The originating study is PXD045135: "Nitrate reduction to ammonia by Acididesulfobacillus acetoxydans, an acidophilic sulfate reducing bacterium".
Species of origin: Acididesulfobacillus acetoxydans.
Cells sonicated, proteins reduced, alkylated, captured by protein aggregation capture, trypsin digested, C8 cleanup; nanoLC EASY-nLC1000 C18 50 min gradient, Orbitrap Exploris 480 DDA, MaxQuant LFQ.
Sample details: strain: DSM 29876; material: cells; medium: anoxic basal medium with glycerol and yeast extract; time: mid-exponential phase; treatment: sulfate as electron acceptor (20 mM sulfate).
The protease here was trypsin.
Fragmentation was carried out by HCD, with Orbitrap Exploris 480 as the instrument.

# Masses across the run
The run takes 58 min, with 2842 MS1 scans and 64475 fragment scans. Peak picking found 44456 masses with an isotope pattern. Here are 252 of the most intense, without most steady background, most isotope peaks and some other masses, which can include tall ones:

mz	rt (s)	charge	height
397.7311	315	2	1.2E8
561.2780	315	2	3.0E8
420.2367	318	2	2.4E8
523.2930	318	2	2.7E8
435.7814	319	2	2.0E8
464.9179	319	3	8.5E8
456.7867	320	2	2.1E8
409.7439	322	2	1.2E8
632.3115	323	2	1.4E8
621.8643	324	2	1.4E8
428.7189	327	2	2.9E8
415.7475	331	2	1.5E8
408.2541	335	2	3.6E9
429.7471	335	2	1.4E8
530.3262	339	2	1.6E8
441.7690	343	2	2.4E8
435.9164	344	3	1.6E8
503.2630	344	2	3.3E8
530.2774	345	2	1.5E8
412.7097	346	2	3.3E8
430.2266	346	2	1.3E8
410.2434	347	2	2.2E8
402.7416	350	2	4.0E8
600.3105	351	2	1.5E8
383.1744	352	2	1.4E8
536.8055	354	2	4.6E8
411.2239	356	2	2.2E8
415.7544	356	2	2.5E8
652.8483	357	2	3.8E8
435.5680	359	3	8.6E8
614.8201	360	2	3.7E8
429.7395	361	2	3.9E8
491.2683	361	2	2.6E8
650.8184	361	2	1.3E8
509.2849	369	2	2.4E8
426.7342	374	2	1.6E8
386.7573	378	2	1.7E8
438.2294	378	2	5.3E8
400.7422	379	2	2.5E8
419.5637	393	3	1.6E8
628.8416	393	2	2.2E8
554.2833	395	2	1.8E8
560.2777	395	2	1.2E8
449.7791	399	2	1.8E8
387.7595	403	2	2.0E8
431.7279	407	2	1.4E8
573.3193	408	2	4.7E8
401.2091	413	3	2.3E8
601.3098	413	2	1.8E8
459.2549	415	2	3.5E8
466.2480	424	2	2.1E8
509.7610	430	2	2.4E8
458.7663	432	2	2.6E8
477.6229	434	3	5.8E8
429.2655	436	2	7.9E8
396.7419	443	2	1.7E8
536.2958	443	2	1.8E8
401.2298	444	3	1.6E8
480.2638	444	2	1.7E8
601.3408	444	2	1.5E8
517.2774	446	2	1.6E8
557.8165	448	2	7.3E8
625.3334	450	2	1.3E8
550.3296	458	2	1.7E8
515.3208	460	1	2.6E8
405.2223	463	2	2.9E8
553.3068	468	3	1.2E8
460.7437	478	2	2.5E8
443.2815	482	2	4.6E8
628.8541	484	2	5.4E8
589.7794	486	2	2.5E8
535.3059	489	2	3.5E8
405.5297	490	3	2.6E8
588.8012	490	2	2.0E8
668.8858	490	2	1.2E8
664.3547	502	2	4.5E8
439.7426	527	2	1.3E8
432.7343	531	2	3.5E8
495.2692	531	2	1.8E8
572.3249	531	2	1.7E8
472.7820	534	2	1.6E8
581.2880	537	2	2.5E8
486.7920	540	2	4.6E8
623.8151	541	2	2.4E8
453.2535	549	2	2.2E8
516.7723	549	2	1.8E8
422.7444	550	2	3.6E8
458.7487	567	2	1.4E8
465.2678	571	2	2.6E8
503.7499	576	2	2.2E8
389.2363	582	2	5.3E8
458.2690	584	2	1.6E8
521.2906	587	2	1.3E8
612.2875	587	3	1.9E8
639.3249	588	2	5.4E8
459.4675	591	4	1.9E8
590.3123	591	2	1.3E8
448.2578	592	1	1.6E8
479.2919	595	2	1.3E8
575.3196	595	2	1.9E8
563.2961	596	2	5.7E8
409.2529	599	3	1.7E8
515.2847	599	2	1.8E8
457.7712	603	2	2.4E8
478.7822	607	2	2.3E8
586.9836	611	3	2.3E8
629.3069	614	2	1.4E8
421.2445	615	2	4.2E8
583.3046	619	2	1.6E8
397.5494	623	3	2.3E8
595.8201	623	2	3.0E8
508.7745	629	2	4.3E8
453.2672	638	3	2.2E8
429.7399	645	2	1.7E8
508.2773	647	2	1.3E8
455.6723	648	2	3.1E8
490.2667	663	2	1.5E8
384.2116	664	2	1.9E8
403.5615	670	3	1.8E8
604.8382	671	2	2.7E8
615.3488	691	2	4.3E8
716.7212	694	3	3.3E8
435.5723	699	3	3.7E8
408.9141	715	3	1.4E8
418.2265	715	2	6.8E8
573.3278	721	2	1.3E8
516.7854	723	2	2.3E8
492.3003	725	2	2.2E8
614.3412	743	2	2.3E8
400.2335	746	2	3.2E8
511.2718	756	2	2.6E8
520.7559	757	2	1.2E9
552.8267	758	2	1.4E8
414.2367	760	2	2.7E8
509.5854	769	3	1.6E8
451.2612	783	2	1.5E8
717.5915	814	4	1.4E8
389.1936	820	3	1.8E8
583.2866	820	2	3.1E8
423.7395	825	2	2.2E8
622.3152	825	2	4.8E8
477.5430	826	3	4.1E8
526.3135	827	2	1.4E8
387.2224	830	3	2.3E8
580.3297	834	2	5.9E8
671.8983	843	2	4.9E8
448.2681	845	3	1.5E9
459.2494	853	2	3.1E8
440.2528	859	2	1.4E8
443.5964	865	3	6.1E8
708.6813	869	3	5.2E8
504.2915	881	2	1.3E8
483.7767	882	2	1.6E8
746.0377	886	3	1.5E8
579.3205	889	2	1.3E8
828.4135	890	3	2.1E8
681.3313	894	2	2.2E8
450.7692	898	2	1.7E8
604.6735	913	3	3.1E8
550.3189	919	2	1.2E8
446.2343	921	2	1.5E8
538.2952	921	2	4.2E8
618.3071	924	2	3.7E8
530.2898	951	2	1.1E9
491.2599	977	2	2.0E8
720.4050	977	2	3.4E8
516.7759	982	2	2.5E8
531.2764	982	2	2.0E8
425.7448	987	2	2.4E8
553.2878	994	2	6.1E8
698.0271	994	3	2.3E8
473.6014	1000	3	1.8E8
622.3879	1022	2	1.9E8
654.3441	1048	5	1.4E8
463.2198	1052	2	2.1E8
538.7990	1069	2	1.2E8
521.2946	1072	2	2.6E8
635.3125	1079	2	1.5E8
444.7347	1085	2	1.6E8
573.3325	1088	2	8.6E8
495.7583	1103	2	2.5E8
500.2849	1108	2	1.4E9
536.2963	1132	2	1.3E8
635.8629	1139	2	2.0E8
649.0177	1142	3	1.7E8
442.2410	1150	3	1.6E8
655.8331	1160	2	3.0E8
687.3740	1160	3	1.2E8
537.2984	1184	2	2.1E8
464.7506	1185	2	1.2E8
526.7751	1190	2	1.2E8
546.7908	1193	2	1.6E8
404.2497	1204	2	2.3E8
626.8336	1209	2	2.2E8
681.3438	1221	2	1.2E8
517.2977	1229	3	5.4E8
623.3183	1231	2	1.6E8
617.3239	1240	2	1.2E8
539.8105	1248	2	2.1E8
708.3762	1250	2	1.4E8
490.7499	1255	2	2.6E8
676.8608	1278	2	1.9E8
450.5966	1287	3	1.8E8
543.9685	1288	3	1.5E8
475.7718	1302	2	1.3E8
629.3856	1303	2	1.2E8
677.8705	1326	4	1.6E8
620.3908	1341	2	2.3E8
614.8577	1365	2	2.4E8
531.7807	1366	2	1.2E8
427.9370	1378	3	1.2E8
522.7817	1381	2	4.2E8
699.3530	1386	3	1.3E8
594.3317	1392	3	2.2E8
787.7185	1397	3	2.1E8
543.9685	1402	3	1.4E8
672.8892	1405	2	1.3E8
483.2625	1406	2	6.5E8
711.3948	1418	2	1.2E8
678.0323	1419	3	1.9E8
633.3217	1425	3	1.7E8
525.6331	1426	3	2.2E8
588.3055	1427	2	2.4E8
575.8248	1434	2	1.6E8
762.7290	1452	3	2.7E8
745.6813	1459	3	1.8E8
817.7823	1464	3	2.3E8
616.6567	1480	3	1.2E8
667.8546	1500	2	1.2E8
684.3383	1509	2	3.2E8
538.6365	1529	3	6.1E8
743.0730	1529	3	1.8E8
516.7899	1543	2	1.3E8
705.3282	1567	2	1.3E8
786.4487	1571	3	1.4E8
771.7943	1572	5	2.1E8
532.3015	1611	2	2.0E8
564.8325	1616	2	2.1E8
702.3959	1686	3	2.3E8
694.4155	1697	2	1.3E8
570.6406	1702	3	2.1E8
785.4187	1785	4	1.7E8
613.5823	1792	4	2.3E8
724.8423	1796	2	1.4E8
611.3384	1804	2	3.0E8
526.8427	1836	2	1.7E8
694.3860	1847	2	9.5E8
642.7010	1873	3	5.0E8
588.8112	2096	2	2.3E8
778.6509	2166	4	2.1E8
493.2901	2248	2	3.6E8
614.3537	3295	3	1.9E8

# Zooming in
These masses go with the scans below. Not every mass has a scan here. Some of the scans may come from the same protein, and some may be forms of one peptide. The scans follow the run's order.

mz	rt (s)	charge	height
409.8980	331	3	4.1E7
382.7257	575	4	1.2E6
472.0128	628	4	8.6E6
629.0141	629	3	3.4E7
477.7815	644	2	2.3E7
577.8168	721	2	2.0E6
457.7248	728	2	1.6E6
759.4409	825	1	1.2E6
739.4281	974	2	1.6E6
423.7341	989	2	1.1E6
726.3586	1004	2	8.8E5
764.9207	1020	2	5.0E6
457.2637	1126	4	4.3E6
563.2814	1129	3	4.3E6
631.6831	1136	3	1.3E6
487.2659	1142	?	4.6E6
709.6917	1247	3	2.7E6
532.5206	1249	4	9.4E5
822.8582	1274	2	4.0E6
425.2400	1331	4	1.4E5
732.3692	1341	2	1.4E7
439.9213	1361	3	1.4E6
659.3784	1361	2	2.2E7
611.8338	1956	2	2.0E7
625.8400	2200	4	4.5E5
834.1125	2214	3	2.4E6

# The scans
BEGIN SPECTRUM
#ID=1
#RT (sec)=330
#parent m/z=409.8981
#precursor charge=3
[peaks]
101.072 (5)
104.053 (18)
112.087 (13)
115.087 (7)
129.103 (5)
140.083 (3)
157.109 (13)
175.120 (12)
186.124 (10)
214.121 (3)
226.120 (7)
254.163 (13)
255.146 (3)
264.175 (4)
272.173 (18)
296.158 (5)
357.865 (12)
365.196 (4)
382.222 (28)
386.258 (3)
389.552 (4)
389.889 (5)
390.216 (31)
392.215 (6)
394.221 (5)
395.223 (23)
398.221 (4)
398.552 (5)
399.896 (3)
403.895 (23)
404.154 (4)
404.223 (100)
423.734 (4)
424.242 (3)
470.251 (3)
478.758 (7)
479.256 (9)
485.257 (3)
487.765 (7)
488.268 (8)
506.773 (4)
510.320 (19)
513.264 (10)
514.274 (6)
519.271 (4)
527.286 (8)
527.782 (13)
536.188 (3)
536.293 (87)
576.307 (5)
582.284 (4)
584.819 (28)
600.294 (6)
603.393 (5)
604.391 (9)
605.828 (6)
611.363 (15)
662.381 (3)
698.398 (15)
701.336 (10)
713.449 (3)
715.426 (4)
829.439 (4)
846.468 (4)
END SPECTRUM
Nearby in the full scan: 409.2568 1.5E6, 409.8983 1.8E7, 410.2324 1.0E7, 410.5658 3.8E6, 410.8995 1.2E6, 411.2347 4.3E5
Likeliest peptide: RPQMSTVRPR [near certain]
From: Electron transfer flavoprotein subunit alpha (DEACI_2542, A0A8S0WGG4)
Fragment matches: 175.120: y1+; 272.173: y2+; 264.175: y4++; 715.426: y6+; 846.468: y7+; 423.734: y7++; 487.765: y8++; 536.293: y9++; 357.865: y9+++; 254.163: b2+; 382.222: b3+; 513.264: b4+; 600.294: b5+; 701.336: b6+; 478.758: b8++; 527.286: b9++; 157.109: y1-H2O+; 255.146: y2-NH3+; 510.320: y4-NH3+; 611.363: y5-NH3+; 698.398: y6-NH3+; 829.439: y7-NH3+; 479.256: y8-NH3++; 527.782: y9-NH3++; 365.196: b3-NH3+; 582.284: b5-H2O+; 470.251: b8-NH3++; 403.895: prec-H2O+++; 404.223: prec-NH3+++; 226.120: internal PQ; 101.072: Imm-Q; 104.053: Imm-M; 112.087: Imm-R-NH3; 488.268: y8++ 13C

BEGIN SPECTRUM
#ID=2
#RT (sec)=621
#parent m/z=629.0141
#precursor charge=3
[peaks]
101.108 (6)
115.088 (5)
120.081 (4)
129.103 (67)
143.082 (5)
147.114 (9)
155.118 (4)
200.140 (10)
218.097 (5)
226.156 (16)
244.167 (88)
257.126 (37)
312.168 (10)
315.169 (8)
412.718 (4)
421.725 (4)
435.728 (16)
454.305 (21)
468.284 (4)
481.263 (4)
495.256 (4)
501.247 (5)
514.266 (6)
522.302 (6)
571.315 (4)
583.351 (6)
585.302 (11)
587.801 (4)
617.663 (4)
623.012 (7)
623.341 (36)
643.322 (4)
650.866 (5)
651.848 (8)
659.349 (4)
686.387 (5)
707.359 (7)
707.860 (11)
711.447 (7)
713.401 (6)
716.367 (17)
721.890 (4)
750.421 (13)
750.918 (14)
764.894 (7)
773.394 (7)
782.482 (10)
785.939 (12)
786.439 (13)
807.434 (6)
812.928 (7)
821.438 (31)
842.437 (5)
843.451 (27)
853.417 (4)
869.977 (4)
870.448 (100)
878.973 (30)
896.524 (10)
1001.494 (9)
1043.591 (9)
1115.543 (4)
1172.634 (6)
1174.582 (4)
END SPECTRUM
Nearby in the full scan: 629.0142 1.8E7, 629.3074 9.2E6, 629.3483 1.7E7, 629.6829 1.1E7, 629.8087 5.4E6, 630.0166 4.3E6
Likeliest peptide: KADAGAAKEFNAKEPLPK [near certain]
From: Electron transfer flavoprotein subunit alpha (DEACI_2542, A0A8S0WGG4)
Fragment matches: 147.114: y1+; 244.167: y2+; 454.305: y4+; 583.351: y5+; 711.447: y6+; 782.482: y7+; 896.524: y8+; 1043.591: y9+; 522.302: y9++; 1172.634: y10+; 650.866: y11++; 686.387: y12++; 750.421: y14++; 785.939: y15++; 843.451: y16++; 878.973: y17++; 200.140: b2+; 315.169: b3+; 514.266: b6+; 585.302: b7+; 713.401: b8+; 842.437: b9+; 421.725: b9++; 495.256: b10++; 1174.582: b12+; 587.801: b12++; 651.848: b13++; 716.367: b14++; 764.894: b15++; 821.438: b16++; 869.977: b17++; 129.103: y1-H2O+; 226.156: y2-H2O+; 870.448: y17-NH3++; 412.718: b9-H2O++; 707.359: b14-H2O++; 707.860: b14-NH3++; 812.928: b16-NH3++; 101.108: a1+; 623.012: prec-H2O+++; 623.341: prec-NH3+++; 468.284: internal KEPL; 120.081: Imm-F; 750.918: y14++ 13C; 786.439: y15++ 13C
Another precursor seems to contribute: AANMPNENIQR, charge 2, m/z 629.31; its peaks: 143.082: b2+; 257.126: b3+; 659.349: y5+; 773.394: y6+; 1001.494: y8+

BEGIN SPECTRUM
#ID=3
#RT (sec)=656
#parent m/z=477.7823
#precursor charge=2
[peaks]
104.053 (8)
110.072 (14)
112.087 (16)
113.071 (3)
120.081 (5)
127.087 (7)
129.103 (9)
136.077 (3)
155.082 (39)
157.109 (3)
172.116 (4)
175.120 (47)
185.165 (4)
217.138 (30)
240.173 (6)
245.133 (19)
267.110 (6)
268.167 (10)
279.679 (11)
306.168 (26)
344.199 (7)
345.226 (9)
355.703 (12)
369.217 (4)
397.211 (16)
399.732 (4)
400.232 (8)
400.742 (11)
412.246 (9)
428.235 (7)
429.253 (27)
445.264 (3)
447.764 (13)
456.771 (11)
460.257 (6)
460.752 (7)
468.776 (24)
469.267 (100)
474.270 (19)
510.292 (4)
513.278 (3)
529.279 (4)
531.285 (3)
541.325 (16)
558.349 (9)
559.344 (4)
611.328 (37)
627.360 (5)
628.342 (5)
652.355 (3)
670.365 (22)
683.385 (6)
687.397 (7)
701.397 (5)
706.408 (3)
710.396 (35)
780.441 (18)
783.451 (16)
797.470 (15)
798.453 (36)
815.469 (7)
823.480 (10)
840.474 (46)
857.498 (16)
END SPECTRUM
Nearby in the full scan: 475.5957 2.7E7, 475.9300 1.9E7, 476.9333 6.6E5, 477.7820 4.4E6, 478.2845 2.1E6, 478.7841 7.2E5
Likeliest peptide: PGLELNRR [near certain]
From: Ferredoxin-NADP+ reductase (DEACI_2509, A0A8S0VXP4)
Fragment matches: 175.120: y1+; 445.264: y3+; 558.349: y4+; 279.679: y4++; 687.397: y5+; 344.199: y5++; 400.742: y6++; 857.498: y7+; 429.253: y7++; 155.082: b2+; 268.167: b3+; 397.211: b4+; 510.292: b5+; 780.441: b7+; 157.109: y1-H2O+; 428.235: y3-NH3+; 541.325: y4-NH3+; 670.365: y5-NH3+; 783.451: y6-NH3+; 840.474: y7-NH3+; 127.087: a2+; 240.173: a3+; 369.217: a4+; 468.776: prec-H2O++; 469.267: prec-NH3++; 513.278: internal ELNR; 112.087: Imm-R-NH3

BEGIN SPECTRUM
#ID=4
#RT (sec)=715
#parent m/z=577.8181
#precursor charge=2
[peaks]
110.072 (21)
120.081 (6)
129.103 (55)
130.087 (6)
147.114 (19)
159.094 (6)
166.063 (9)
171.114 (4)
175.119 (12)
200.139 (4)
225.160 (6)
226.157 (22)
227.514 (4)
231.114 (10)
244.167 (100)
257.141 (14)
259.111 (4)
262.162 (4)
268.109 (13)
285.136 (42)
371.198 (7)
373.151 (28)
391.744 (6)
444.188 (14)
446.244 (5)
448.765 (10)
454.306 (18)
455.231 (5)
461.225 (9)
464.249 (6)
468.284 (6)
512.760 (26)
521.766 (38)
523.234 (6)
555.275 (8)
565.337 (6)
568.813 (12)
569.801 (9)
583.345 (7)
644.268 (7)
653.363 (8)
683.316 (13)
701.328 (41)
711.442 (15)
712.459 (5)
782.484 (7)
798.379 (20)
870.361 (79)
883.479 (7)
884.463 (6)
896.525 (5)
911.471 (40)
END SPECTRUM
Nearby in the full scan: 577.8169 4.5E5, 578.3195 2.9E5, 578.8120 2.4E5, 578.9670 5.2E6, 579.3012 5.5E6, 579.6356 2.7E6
Relative to scan 2, this peptide measures about 730.40 Da lighter. Recurring here: scan 2's y1+, y2+, y4+, y5+, y6+, y7+ and y8+. Shifted by that mass: scan 2's b12+ to 444.188 (b4+ here).
Likeliest peptide: [Glu->pyro-Glu]-EFNAKEPLPK [likely]
From: Electron transfer flavoprotein subunit alpha (DEACI_2542, A0A8S0WGG4), if the peptide is right
Fragment matches: 147.114: y1+; 244.167: y2+; 454.306: y4+; 583.345: y5+; 711.442: y6+; 782.484: y7+; 391.744: y7++; 896.525: y8+; 448.765: y8++; 259.111: b2+; 373.151: b3+; 444.188: b4+; 701.328: b6+; 798.379: b7+; 911.471: b8+; 129.103: y1-H2O+; 130.087: y1-NH3+; 226.157: y2-H2O+; 565.337: y5-H2O+; 683.316: b6-H2O+; 231.114: a2+; 568.813: prec-H2O++; 200.139: internal AK; 468.284: internal KEPL; 120.081: Imm-F

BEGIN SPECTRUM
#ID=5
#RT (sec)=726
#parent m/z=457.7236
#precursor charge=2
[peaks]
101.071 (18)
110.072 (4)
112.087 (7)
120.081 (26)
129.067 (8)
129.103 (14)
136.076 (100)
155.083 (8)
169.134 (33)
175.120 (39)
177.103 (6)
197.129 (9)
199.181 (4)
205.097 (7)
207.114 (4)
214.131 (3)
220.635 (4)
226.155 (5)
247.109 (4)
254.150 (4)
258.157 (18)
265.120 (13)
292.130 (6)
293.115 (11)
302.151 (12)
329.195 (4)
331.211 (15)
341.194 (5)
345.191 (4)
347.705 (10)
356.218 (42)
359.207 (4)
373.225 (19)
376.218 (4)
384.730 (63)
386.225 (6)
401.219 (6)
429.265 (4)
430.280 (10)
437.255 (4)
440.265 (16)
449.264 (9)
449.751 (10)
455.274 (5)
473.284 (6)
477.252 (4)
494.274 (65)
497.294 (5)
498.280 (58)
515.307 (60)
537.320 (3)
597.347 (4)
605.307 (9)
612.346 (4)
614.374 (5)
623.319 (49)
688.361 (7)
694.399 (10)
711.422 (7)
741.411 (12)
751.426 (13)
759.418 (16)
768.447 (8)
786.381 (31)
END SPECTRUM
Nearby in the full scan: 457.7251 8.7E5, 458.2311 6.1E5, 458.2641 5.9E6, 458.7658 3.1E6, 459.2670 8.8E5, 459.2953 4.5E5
Likeliest peptide: GAYEYGVR [near certain]
From: Indolepyruvate oxidoreductase subunit IorA (DEACI_1777, A0A8S0WN83)
Fragment matches: 175.120: y1+; 331.211: y3+; 494.274: y4+; 623.319: y5+; 786.381: y6+; 129.067: b2+; 292.130: b3+; 477.252: y4-NH3+; 605.307: y5-H2O+; 101.071: a2+; 112.087: Imm-R-NH3; 136.076: Imm-Y

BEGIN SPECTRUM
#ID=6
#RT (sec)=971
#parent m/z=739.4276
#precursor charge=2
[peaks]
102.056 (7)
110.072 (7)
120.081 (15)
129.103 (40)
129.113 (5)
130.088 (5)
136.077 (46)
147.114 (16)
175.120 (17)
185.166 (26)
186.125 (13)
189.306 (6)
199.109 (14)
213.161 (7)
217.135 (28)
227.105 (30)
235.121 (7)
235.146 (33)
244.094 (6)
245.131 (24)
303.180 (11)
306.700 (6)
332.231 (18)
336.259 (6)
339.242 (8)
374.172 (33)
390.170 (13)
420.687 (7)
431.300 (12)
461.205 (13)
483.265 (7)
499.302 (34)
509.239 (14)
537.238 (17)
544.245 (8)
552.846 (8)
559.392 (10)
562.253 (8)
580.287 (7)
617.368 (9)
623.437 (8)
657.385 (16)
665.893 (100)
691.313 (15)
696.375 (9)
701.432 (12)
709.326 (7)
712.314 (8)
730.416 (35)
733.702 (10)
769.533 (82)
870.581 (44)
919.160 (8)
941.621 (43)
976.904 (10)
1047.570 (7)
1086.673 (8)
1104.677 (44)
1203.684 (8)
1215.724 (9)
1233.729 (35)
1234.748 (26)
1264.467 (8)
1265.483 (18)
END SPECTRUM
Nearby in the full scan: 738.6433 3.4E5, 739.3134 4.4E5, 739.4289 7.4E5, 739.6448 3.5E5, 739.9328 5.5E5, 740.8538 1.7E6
Likeliest peptide: FPEYATPIKVGKK [near certain]
From: Ferredoxin-NADP+ reductase (DEACI_2509, A0A8S0VXP4)
Fragment matches: 147.114: y1+; 332.231: y3+; 431.300: y4+; 559.392: y5+; 769.533: y7+; 870.581: y8+; 941.621: y9+; 1104.677: y10+; 552.846: y10++; 1233.729: y11+; 617.368: y11++; 665.893: y12++; 245.131: b2+; 374.172: b3+; 537.238: b4+; 709.326: b6+; 129.103: y1-H2O+; 130.088: y1-NH3+; 1086.673: y10-H2O+; 1215.724: y11-H2O+; 657.385: y12-NH3++; 691.313: b6-H2O+; 217.135: a2+; 509.239: a4+; 730.416: prec-H2O++; 186.125: internal GK; 199.109: internal TP; 227.105: internal PE; 339.242: internal PIK; 390.170: internal PEY; 461.205: internal PEYA; 562.253: internal PEYAT; 102.056: Imm-E; 120.081: Imm-F; 136.077: Imm-Y

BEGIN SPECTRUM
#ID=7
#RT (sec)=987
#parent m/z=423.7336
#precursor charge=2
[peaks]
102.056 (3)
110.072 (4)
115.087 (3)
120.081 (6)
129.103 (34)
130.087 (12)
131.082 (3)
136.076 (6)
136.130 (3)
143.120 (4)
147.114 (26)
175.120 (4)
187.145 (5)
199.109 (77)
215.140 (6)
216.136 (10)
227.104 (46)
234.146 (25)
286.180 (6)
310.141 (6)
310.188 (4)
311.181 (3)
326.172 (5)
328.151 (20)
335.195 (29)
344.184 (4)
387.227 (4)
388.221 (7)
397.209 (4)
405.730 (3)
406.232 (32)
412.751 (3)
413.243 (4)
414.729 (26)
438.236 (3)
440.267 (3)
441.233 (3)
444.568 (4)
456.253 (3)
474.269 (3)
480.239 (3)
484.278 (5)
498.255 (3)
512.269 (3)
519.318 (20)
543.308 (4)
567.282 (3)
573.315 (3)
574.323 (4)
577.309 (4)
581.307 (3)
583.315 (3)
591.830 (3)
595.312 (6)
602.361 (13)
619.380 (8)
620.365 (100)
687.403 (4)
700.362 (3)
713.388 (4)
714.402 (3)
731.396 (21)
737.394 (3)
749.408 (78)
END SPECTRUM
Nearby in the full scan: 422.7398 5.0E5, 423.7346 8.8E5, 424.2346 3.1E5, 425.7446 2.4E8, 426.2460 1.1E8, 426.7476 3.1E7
Likeliest peptide: PETLATSK [near certain]
From: Ferredoxin-NADP+ reductase (DEACI_2509, A0A8S0VXP4)
Fragment matches: 147.114: y1+; 234.146: y2+; 335.195: y3+; 406.232: y4+; 519.318: y5+; 620.365: y6+; 749.408: y7+; 227.104: b2+; 328.151: b3+; 441.233: b4+; 512.269: b5+; 700.362: b7+; 129.103: y1-H2O+; 130.087: y1-NH3+; 216.136: y2-H2O+; 388.221: y4-H2O+; 731.396: y7-H2O+; 310.141: b3-H2O+; 595.312: b6-H2O+; 199.109: a2+; 413.243: a4+; 484.278: a5+; 414.729: prec-H2O++; 187.145: internal TL-CO; 215.140: internal TL; 286.180: internal TLA; 326.172: internal ETL-H2O; 344.184: internal ETL; 387.227: internal TLAT; 102.056: Imm-E

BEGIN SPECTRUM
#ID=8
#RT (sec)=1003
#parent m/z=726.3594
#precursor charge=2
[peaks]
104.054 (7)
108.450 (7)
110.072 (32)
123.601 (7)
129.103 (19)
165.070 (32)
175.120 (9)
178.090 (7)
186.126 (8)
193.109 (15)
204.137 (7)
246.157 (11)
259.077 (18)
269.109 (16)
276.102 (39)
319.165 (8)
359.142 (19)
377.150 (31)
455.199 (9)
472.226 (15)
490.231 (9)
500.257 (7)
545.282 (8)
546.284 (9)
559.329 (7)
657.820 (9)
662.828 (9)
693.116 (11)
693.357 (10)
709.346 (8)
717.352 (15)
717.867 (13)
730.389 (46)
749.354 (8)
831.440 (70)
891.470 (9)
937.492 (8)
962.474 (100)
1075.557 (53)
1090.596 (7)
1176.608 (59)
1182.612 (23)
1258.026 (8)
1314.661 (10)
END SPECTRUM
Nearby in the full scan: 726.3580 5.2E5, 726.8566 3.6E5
Likeliest peptide: M[Oxidation]QTLMTGNEAIAR [near certain]
From: Indolepyruvate oxidoreductase subunit IorA (DEACI_1777, A0A8S0WN83)
Fragment matches: 175.120: y1+; 246.157: y2+; 559.329: y5+; 730.389: y7+; 831.440: y8+; 962.474: y9+; 1075.557: y10+; 1176.608: y11+; 276.102: b2+; 377.150: b3+; 490.231: b4+; 259.077: b2-NH3+; 359.142: b3-H2O+; 472.226: b4-H2O+; 717.352: prec-H2O++; 104.054: Imm-M

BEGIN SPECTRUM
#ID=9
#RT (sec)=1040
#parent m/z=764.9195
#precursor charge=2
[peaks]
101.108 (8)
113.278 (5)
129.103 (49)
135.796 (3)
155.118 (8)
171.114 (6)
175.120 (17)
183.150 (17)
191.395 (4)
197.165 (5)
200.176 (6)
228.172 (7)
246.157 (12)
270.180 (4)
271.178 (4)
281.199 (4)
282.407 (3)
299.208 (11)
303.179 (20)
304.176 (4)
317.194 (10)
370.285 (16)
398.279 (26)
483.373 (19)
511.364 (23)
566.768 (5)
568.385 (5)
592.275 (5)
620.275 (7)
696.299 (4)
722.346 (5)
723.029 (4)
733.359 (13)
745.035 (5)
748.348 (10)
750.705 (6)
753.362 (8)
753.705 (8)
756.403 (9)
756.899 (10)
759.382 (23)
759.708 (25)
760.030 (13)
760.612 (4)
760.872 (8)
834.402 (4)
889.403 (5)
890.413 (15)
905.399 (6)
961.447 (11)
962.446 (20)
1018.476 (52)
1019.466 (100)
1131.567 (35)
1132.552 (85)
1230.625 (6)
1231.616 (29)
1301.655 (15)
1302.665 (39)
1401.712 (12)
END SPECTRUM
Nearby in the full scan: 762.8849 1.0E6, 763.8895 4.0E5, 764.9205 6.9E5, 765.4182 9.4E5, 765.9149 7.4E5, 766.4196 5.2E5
Likeliest peptide: KVAVLGAGNVAMDGAR [near certain]
From: Ferredoxin-NADP+ reductase (DEACI_2509, A0A8S0VXP4)
Fragment matches: 175.120: y1+; 246.157: y2+; 303.179: y3+; 620.275: y6+; 890.413: y9+; 961.447: y10+; 1018.476: y11+; 1131.567: y12+; 1230.625: y13+; 1301.655: y14+; 228.172: b2+; 299.208: b3+; 398.279: b4+; 511.364: b5+; 568.385: b6+; 281.199: b3-H2O+; 101.108: a1+; 200.176: a2+; 370.285: a4+; 756.403: prec-NH3++; 270.180: internal VAV; 756.899: prec-NH3++ 13C

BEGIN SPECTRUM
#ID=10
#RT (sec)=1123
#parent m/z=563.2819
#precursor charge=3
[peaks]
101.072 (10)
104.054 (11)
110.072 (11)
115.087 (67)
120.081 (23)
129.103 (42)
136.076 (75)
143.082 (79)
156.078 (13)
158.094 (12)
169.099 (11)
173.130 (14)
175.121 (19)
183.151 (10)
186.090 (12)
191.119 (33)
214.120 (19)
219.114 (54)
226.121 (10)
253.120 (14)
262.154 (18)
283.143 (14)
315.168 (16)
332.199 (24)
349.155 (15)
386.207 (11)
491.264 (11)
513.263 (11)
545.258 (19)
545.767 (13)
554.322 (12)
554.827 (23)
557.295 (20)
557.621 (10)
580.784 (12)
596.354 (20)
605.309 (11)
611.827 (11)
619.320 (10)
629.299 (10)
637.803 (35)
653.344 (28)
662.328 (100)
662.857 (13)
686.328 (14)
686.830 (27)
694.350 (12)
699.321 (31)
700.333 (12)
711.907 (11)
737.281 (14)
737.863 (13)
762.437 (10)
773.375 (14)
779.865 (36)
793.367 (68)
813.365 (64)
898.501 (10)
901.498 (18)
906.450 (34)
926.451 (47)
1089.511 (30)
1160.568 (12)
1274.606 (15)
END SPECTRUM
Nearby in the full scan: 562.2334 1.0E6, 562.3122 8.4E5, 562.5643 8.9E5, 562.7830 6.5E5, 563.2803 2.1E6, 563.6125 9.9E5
Likeliest peptide: AAASINAYLNGENRSH [near certain]
From: Ferredoxin-NADP+ reductase (DEACI_2509, A0A8S0VXP4)
Fragment matches: 156.078: y1+; 513.263: y4+; 699.321: y6+; 813.365: y7+; 926.451: y8+; 1089.511: y9+; 545.258: y9++; 1160.568: y10+; 580.784: y10++; 1274.606: y11+; 637.803: y11++; 694.350: y12++; 737.863: y13++; 773.375: y14++; 143.082: b2+; 214.120: b3+; 629.299: y11-NH3++; 283.143: b4-H2O+; 115.087: a2+; 315.168: internal SIN; 349.155: internal NAY; 386.207: internal ASIN; 110.072: Imm-H; 136.076: Imm-Y

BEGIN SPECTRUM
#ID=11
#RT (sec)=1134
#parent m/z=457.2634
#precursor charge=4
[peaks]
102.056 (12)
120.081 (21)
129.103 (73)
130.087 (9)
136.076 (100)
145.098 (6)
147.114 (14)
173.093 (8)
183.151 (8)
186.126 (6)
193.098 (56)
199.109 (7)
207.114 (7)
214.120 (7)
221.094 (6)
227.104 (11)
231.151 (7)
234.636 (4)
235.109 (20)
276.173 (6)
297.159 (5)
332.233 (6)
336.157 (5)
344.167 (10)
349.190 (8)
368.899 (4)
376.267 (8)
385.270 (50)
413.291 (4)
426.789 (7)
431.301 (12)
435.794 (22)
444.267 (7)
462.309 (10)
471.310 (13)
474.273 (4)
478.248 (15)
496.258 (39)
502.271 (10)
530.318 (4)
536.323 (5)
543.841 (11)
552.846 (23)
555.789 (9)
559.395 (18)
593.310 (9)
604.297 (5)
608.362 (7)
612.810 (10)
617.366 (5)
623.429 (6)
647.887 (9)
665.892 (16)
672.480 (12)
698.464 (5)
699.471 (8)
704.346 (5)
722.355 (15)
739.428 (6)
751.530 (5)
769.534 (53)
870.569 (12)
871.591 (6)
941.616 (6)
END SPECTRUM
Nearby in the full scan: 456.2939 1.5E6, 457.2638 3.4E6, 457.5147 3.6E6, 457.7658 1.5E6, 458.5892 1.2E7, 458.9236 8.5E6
Compared with scan 6, this peptide measures about 348.18 Da heavier. Recurring here: scan 6's y3+, y4+, y5+, y7+, y9+, y10++, y11++ and y12++. Moved by the same mass: scan 6's b2+ to 593.310 (b5+ here), b3+ to 722.355 (b6+ here).
Likeliest peptide: GYKFPEYATPIKVGKK [near certain]
From: Ferredoxin-NADP+ reductase (DEACI_2509, A0A8S0VXP4)
Fragment matches: 147.114: y1+; 332.233: y3+; 431.301: y4+; 559.395: y5+; 672.480: y6+; 769.534: y7+; 385.270: y7++; 435.794: y8++; 941.616: y9+; 471.310: y9++; 552.846: y10++; 368.899: y10+++; 617.366: y11++; 665.892: y12++; 444.267: y12+++; 739.428: y13++; 221.094: b2+; 349.190: b3+; 496.258: b4+; 593.310: b5+; 297.159: b5++; 722.355: b6+; 129.103: y1-H2O+; 130.087: y1-NH3+; 413.291: y4-H2O+; 426.789: y8-H2O++; 462.309: y9-H2O++; 543.841: y10-H2O++; 608.362: y11-H2O++; 478.248: b4-H2O+; 704.346: b6-H2O+; 193.098: a2+; 145.098: internal AT-CO; 173.093: internal AT; 186.126: internal GK; 199.109: internal TP; 207.114: internal YA-CO; 227.104: internal PE; 235.109: internal YA; 276.173: internal KF; 336.157: internal YAT; 502.271: internal KFPE; 623.429: internal PIKVGK; 102.056: Imm-E; 120.081: Imm-F; 136.076: Imm-Y

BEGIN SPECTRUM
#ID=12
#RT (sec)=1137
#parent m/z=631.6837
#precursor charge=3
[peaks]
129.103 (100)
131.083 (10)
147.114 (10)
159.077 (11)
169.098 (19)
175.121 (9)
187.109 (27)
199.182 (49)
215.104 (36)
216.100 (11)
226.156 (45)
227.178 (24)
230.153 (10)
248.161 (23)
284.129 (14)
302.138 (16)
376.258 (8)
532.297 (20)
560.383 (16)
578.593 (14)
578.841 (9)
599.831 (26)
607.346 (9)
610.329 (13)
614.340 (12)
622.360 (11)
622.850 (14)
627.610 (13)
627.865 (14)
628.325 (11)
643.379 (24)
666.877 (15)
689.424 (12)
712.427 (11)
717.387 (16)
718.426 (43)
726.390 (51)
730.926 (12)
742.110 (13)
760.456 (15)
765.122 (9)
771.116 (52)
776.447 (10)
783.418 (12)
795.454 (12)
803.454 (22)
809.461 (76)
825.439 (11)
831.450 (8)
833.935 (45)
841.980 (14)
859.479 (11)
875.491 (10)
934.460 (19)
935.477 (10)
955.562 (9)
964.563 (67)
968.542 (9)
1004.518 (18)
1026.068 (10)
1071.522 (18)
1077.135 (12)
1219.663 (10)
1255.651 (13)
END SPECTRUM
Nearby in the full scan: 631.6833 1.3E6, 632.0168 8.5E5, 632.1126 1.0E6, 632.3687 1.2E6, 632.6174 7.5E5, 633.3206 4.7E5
Likeliest peptide: LLTNPVALHGDEKGW[Oxidation]VK [long shot]
From: Ferredoxin-NADP+ reductase (DEACI_2509, A0A8S0VXP4), if the peptide is right
Fragment matches: 147.114: y1+; 934.460: y8+; 1071.522: y9+; 1255.651: y11+; 628.325: y11++; 726.390: y13++; 783.418: y14++; 833.935: y15++; 227.178: b2+; 129.103: y1-H2O+; 717.387: y13-H2O++; 199.182: a2+

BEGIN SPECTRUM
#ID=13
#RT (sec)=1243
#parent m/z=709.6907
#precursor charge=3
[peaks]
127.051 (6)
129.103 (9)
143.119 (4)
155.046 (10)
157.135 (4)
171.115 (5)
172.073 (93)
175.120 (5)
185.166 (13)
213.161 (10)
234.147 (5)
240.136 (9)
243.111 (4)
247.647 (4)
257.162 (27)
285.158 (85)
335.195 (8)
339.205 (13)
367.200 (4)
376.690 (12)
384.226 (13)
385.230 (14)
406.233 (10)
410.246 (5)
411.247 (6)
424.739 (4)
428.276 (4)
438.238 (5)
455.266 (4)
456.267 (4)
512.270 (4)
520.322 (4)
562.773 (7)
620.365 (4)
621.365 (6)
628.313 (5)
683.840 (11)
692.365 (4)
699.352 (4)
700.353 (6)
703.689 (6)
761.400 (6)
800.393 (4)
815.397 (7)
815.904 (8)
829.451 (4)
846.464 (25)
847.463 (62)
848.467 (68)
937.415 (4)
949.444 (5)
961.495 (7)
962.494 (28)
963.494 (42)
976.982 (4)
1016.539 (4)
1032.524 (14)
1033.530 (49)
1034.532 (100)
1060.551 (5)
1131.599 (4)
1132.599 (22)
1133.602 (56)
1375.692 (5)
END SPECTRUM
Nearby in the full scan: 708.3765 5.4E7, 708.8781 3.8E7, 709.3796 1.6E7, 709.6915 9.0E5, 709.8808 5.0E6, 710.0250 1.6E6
Likeliest peptide: IVNRYDIEGISDEEYRR [very likely]
From: AIR synthase related protein, C-terminal domain (DEACI_1918, A0A8S0WNE0)
Fragment matches: 175.120: y1+; 247.647: y3++; 376.690: y5++; 562.773: y9++; 683.840: y11++; 213.161: b2+; 761.400: b6+; 1060.551: b9+; 1375.692: b12+; 976.982: b16++; 937.415: y7-NH3+; 949.444: y15-NH3++; 185.166: a2+; 703.689: prec-H2O+++
Another precursor seems to contribute: GNIVADPETLATSK, charge 2, m/z 708.38; its peaks: 172.073: b2+; 234.147: y2+; 285.158: b3+; 335.195: y3+; 384.226: b4+; 406.233: y4+; 455.266: b5+; 620.365: y6+; 846.464: y8+; 961.495: y9+; 1032.524: y10+; 1131.599: y11+

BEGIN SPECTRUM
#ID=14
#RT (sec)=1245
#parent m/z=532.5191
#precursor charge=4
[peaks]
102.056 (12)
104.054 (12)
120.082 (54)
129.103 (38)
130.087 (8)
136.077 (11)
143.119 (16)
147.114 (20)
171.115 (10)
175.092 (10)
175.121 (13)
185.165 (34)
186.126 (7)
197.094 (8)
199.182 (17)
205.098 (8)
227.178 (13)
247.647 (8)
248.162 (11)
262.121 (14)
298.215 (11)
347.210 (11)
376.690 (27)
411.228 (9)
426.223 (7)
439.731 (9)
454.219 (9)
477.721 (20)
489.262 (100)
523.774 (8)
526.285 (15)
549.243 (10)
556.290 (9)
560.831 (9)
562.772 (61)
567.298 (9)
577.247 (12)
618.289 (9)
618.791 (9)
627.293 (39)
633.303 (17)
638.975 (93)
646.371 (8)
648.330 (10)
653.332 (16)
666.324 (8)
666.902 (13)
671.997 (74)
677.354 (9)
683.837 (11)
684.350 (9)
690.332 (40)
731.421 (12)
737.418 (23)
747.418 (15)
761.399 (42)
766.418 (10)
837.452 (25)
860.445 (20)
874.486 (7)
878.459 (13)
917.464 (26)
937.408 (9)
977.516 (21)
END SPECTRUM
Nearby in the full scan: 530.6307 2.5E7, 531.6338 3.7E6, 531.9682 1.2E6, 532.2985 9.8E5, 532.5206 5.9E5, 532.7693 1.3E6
Same neutral mass as scan 13, in a different charge state and at about the same time. The peaks in common include scan 13's b6+, y1+, y3++, y5++, y9++ and y11++.
Likeliest peptide: IVNRYDIEGISDEEYRR [near certain]
From: AIR synthase related protein, C-terminal domain (DEACI_1918, A0A8S0WNE0)
Fragment matches: 175.121: y1+; 247.647: y3++; 376.690: y5++; 477.721: y7++; 562.772: y9++; 627.293: y10++; 683.837: y11++; 638.975: y15+++; 671.997: y16+++; 646.371: b5+; 761.399: b6+; 874.486: b7+; 937.408: y7-NH3+; 618.289: y10-H2O++; 185.165: a2+; 549.243: internal NRYD; 102.056: Imm-E; 136.077: Imm-Y; 618.791: y10-H2O++ 13C
Another precursor seems to contribute: LLAIGGGTYAK, charge 2, m/z 532.31; its peaks: 147.114: y1+; 227.178: b2+; 298.215: b3+; 653.332: y7+; 766.418: y8+; 837.452: y9+

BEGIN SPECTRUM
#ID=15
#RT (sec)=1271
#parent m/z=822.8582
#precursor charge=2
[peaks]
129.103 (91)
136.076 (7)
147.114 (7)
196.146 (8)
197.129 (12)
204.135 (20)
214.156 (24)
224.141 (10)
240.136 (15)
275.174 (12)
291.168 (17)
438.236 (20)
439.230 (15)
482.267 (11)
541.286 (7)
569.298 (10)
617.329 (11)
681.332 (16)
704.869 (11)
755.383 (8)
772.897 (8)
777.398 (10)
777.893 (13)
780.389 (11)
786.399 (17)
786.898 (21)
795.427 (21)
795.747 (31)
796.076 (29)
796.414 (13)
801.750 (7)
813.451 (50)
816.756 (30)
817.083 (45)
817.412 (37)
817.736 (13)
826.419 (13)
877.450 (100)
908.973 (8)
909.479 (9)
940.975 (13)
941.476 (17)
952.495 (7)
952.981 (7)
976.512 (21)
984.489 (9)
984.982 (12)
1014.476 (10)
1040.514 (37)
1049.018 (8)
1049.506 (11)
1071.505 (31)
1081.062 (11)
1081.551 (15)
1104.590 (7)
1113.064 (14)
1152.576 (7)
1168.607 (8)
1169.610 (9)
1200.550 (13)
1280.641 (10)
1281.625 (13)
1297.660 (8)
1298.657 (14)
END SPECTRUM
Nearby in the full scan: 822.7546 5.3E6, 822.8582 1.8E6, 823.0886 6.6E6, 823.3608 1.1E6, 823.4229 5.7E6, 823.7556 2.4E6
Likeliest peptide: GGSDQEGGMASMVYAGK [very likely]
From: M20/DapE protein YgeY (DEACI_0290, A0A8S0W5B2)
Fragment matches: 147.114: y1+; 204.135: y2+; 275.174: y3+; 438.236: y4+; 755.383: y7+; 826.419: y8+; 1014.476: y10+; 1071.505: y11+; 1200.550: y12+; 129.103: y1-H2O+; 136.076: Imm-Y
Another precursor seems to contribute: QLKESPWASAAEKYPVGSM[Oxidation]VSGK, charge 3, m/z 822.75; its peaks: 291.168: y3+; 681.332: y7+; 877.450: y9+; 1040.514: y10+; 1168.607: y11+; 1169.610: b11+; 1297.660: y12+; 1298.657: b12+

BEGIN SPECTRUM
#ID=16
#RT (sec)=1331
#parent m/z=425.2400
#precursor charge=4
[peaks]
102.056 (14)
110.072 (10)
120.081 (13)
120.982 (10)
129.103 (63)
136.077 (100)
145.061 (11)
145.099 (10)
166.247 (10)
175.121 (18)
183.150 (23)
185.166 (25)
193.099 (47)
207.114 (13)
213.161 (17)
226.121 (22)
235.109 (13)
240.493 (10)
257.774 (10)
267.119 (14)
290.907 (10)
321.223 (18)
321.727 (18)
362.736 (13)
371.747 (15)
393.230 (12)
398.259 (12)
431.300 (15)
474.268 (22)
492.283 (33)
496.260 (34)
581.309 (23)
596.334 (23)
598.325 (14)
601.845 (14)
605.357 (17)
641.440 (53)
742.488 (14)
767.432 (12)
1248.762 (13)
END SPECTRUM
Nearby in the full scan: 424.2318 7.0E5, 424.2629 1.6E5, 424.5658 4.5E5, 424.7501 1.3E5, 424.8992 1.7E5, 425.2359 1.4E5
Relative to scan 11, the neutral mass is about 128.09 Da lighter. Shared peaks include that scan's b4+. Moved by the same mass, divided by the ion's charge: scan 11's y5+ to 431.300 (y4+ here), y7+ to 641.440 (y6+ here), y7++ to 321.223 (y6++ here), y8++ to 371.747 (y7++ here), y12++ to 601.845 (y11++ here).
Likeliest peptide: GYKFPEYATPIKVGK [very likely]
From: Ferredoxin-NADP+ reductase (DEACI_2509, A0A8S0VXP4)
Fragment matches: 431.300: y4+; 641.440: y6+; 321.223: y6++; 742.488: y7+; 371.747: y7++; 601.845: y11++; 496.260: b4+; 129.103: y1-H2O+; 362.736: y7-H2O++; 398.259: y8-H2O++; 193.099: a2+; 207.114: internal YA-CO; 235.109: internal YA; 102.056: Imm-E; 120.081: Imm-F; 136.077: Imm-Y

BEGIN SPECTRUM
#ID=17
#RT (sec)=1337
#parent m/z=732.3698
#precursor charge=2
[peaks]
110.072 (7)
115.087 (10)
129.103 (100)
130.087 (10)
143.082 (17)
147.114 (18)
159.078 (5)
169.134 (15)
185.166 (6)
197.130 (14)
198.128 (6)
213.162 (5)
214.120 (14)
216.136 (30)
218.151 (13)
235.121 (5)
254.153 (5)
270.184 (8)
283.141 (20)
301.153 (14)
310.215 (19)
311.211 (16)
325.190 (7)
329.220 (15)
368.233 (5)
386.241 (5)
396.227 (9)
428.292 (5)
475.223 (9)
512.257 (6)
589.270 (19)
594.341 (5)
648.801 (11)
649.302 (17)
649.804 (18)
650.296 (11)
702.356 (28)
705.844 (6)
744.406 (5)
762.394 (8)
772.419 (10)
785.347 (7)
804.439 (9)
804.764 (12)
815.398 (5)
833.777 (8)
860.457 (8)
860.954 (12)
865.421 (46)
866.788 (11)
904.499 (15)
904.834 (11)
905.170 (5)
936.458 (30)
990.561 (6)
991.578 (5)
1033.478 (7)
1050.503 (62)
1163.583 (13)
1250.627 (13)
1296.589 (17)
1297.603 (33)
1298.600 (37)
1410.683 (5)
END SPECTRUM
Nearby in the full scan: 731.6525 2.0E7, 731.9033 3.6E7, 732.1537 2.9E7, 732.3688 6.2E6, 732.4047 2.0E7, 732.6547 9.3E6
Against scan 10, this peptide measures about 224.10 Da lighter. Recurring here: that scan's b2+ and b3+. Shifted by that mass: that scan's y6+ to 475.223 (y4+ here), y7+ to 589.270 (y5+ here), y8+ to 702.356 (y6+ here), y9+ to 865.421 (y7+ here), y10+ to 936.458 (y8+ here).
Likeliest peptide: AAASINAYLNGENR [near certain]
From: Ferredoxin-NADP+ reductase (DEACI_2509, A0A8S0VXP4)
Fragment matches: 475.223: y4+; 589.270: y5+; 702.356: y6+; 865.421: y7+; 936.458: y8+; 1050.503: y9+; 1163.583: y10+; 1250.627: y11+; 143.082: b2+; 214.120: b3+; 301.153: b4+; 1033.478: y9-NH3+; 283.141: b4-H2O+; 396.227: b5-H2O+; 115.087: a2+

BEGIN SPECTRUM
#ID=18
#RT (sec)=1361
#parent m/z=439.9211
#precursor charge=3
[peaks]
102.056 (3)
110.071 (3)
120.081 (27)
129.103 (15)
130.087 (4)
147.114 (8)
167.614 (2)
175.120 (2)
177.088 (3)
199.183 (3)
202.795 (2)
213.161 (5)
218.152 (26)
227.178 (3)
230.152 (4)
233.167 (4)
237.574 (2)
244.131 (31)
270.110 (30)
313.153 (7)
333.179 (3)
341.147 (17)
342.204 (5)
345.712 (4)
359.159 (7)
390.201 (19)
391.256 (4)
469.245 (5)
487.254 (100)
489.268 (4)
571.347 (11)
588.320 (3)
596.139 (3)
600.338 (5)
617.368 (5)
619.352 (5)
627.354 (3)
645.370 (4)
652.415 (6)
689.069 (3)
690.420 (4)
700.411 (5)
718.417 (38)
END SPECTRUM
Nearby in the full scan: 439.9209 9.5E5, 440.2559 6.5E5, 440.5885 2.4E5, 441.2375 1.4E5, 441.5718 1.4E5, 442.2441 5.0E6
Likeliest peptide: TKVLEFIPGDAK [near certain]
From: Electron transfer flavoprotein subunit alpha (DEACI_2542, A0A8S0WGG4)
Fragment matches: 147.114: y1+; 218.152: y2+; 333.179: y3+; 390.201: y4+; 487.254: y5+; 244.131: y5++; 600.338: y6+; 230.152: b2+; 571.347: b5+; 718.417: b6+; 129.103: y1-H2O+; 130.087: y1-NH3+; 469.245: y5-H2O+; 700.411: b6-H2O+; 690.420: a6+; 213.161: internal VL; 270.110: internal PGD; 341.147: internal PGDA; 342.204: internal VLE; 102.056: Imm-E; 120.081: Imm-F

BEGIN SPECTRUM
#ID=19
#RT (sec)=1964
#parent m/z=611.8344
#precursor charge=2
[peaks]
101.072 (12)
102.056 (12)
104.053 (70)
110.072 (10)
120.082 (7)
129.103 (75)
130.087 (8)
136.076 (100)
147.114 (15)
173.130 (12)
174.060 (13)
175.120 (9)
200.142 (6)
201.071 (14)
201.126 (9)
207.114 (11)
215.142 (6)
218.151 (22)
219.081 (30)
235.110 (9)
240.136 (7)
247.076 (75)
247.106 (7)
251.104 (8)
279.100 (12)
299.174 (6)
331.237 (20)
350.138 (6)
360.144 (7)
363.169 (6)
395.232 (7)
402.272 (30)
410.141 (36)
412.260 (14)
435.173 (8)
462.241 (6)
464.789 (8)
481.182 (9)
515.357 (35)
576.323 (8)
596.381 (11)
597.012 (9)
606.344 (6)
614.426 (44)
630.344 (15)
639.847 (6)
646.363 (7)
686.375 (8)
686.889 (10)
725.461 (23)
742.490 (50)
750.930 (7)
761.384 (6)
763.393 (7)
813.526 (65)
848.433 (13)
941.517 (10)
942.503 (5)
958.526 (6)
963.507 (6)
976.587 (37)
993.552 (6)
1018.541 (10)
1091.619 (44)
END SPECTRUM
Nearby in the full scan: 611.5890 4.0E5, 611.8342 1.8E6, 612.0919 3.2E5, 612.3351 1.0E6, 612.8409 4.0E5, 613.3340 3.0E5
Likeliest peptide: MDYAQVLALAK [near certain]
From: M20/DapE protein YgeY (DEACI_0290, A0A8S0W5B2)
Fragment matches: 147.114: y1+; 218.151: y2+; 331.237: y3+; 402.272: y4+; 515.357: y5+; 614.426: y6+; 742.490: y7+; 813.526: y8+; 976.587: y9+; 1091.619: y10+; 247.076: b2+; 410.141: b3+; 481.182: b4+; 129.103: y1-H2O+; 130.087: y1-NH3+; 200.142: y2-H2O+; 201.126: y2-NH3+; 725.461: y7-NH3+; 219.081: a2+; 207.114: internal YA-CO; 235.110: internal YA; 251.104: internal DY-CO; 279.100: internal DY; 299.174: internal AQV; 350.138: internal DYA; 363.169: internal YAQ; 412.260: internal AQVL; 462.241: internal YAQV; 101.072: Imm-Q; 104.053: Imm-M; 136.076: Imm-Y
Another precursor seems to contribute: KSLEEVEQKLGALGLGFRKPED, charge 4, m/z 611.59; its peaks: 360.144: y3+; 686.375: b6+; 848.433: y7+; 1018.541: y9+

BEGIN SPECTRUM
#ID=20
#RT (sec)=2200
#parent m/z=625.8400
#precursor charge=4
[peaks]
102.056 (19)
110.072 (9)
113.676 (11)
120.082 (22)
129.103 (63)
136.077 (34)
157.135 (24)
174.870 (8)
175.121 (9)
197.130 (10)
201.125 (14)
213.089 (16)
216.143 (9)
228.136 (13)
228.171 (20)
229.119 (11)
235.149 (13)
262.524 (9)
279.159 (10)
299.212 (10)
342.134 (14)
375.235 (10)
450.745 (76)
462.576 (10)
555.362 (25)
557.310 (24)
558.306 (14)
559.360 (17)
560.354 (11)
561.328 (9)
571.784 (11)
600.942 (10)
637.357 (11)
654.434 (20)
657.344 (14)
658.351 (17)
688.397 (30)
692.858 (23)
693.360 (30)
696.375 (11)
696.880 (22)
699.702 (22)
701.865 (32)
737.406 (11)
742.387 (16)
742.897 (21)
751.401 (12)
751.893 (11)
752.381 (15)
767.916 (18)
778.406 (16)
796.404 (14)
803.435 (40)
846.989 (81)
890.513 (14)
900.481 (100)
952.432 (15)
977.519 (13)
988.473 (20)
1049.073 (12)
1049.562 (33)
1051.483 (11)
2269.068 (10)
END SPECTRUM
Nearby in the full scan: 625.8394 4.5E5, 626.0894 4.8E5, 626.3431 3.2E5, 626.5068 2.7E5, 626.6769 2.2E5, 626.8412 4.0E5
Likeliest peptide: VKAPDPARDFFASVVPDEALLSR [near certain]
From: AIR synthase related protein, C-terminal domain (DEACI_1918, A0A8S0WNE0)
Fragment matches: 175.121: y1+; 375.235: y3+; 559.360: y5+; 688.397: y6+; 803.435: y7+; 900.481: y8+; 450.745: y8++; 228.171: b2+; 299.212: b3+; 658.351: b12++; 701.865: b13++; 751.401: b14++; 692.858: b13-H2O++; 693.360: b13-NH3++; 742.387: b14-H2O++; 742.897: b14-NH3++; 342.134: internal PDE; 102.056: Imm-E; 120.082: Imm-F

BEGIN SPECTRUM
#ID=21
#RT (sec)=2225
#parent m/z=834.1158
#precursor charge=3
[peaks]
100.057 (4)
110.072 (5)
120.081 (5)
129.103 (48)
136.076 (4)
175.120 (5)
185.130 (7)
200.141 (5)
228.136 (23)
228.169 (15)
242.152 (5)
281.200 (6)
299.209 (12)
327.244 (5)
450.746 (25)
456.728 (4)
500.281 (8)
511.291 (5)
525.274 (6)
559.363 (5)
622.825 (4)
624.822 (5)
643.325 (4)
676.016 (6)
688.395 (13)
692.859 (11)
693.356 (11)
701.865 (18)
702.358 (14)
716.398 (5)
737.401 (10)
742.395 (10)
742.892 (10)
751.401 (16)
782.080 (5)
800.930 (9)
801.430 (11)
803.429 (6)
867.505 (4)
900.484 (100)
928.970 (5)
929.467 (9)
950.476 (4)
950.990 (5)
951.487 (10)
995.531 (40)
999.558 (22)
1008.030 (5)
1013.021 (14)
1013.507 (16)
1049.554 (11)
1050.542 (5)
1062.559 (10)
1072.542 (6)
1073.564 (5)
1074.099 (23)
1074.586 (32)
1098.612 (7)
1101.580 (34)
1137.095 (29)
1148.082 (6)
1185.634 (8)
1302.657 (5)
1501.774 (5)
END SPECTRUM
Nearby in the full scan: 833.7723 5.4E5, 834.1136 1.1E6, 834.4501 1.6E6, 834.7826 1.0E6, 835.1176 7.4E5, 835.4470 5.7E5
The same neutral mass as scan 20, in a different charge state and at about the same time. Recurring here: scan 20's b13++, b14++, y1+, y5+, y6+, y7+, y8+ and y8++.
Likeliest peptide: VKAPDPARDFFASVVPDEALLSR [near certain]
From: AIR synthase related protein, C-terminal domain (DEACI_1918, A0A8S0WNE0)
Fragment matches: 175.120: y1+; 559.363: y5+; 688.395: y6+; 803.429: y7+; 900.484: y8+; 450.746: y8++; 999.558: y9+; 500.281: y9++; 1098.612: y10+; 1185.634: y11+; 995.531: y18++; 1101.580: y20++; 1137.095: y21++; 228.169: b2+; 299.209: b3+; 511.291: b5+; 622.825: b11++; 701.865: b13++; 1501.774: b14+; 751.401: b14++; 800.930: b15++; 281.200: b3-H2O+; 692.859: b13-H2O++; 693.356: b13-NH3++; 742.395: b14-H2O++; 742.892: b14-NH3++; 185.130: internal AL; 200.141: internal KA; 120.081: Imm-F; 801.430: b15++ 13C

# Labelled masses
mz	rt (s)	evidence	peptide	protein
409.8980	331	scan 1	RPQMSTVRPR	Electron transfer flavoprotein subunit alpha (A0A8S0WGG4)
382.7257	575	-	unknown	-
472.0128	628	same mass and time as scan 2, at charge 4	KADAGAAKEFNAKEPLPK	Electron transfer flavoprotein subunit alpha (A0A8S0WGG4)
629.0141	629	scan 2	KADAGAAKEFNAKEPLPK	Electron transfer flavoprotein subunit alpha (A0A8S0WGG4)
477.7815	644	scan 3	PGLELNRR	Ferredoxin-NADP+ reductase (A0A8S0VXP4)
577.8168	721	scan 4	[Glu->pyro-Glu]-EFNAKEPLPK (uncertain)	Electron transfer flavoprotein subunit alpha (A0A8S0WGG4), if the peptide is right
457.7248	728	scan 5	GAYEYGVR	Indolepyruvate oxidoreductase subunit IorA (A0A8S0WN83)
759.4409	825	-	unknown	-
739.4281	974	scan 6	FPEYATPIKVGKK	Ferredoxin-NADP+ reductase (A0A8S0VXP4)
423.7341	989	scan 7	PETLATSK	Ferredoxin-NADP+ reductase (A0A8S0VXP4)
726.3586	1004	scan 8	M[Oxidation]QTLMTGNEAIAR	Indolepyruvate oxidoreductase subunit IorA (A0A8S0WN83)
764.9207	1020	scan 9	KVAVLGAGNVAMDGAR	Ferredoxin-NADP+ reductase (A0A8S0VXP4)
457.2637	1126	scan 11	GYKFPEYATPIKVGKK	Ferredoxin-NADP+ reductase (A0A8S0VXP4)
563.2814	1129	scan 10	AAASINAYLNGENRSH	Ferredoxin-NADP+ reductase (A0A8S0VXP4)
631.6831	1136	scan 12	LLTNPVALHGDEKGW[Oxidation]VK (only a guess)	Ferredoxin-NADP+ reductase (A0A8S0VXP4), if the peptide is right
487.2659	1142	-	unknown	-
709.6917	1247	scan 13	IVNRYDIEGISDEEYRR	AIR synthase related protein, C-terminal domain (A0A8S0WNE0)
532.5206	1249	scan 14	IVNRYDIEGISDEEYRR	AIR synthase related protein, C-terminal domain (A0A8S0WNE0)
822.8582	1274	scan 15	GGSDQEGGMASMVYAGK	M20/DapE protein YgeY (A0A8S0W5B2)
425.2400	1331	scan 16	GYKFPEYATPIKVGK	Ferredoxin-NADP+ reductase (A0A8S0VXP4)
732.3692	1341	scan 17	AAASINAYLNGENR	Ferredoxin-NADP+ reductase (A0A8S0VXP4)
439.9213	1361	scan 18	TKVLEFIPGDAK	Electron transfer flavoprotein subunit alpha (A0A8S0WGG4)
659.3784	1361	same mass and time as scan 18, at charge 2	TKVLEFIPGDAK	Electron transfer flavoprotein subunit alpha (A0A8S0WGG4)
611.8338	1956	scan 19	MDYAQVLALAK	M20/DapE protein YgeY (A0A8S0W5B2)
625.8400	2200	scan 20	VKAPDPARDFFASVVPDEALLSR	AIR synthase related protein, C-terminal domain (A0A8S0WNE0)
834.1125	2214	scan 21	VKAPDPARDFFASVVPDEALLSR	AIR synthase related protein, C-terminal domain (A0A8S0WNE0)

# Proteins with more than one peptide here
- Scans 1, 2 and 18: 3 peptides of Electron transfer flavoprotein subunit alpha (DEACI_2542, A0A8S0WGG4). These scans cover residues 67-84, 258-267 and 296-307 of its 439 residues. Scan 4 may belong here too.
- Scans 3, 6, 7, 9, 10, 11, 16 and 17: 8 peptides of Ferredoxin-NADP+ reductase (DEACI_2509, A0A8S0VXP4). These scans cover residues 267-297, 405-412, 419-426 and 452-467 of its 467 residues. Scan 12 may belong here too.
- Scans 5 and 8: 2 peptides of Indolepyruvate oxidoreductase subunit IorA (DEACI_1777, A0A8S0WN83). These scans cover residues 1-21 of its 575 residues.
- Scans 13, 14, 20 and 21: 2 peptides of AIR synthase related protein, C-terminal domain (DEACI_1918, A0A8S0WNE0). These scans cover residues 92-108 and 673-695 of its 1321 residues.
- Scans 15 and 19: 2 peptides of M20/DapE protein YgeY (DEACI_0290, A0A8S0W5B2). These scans cover residues 1-11 and 107-123 of its 414 residues.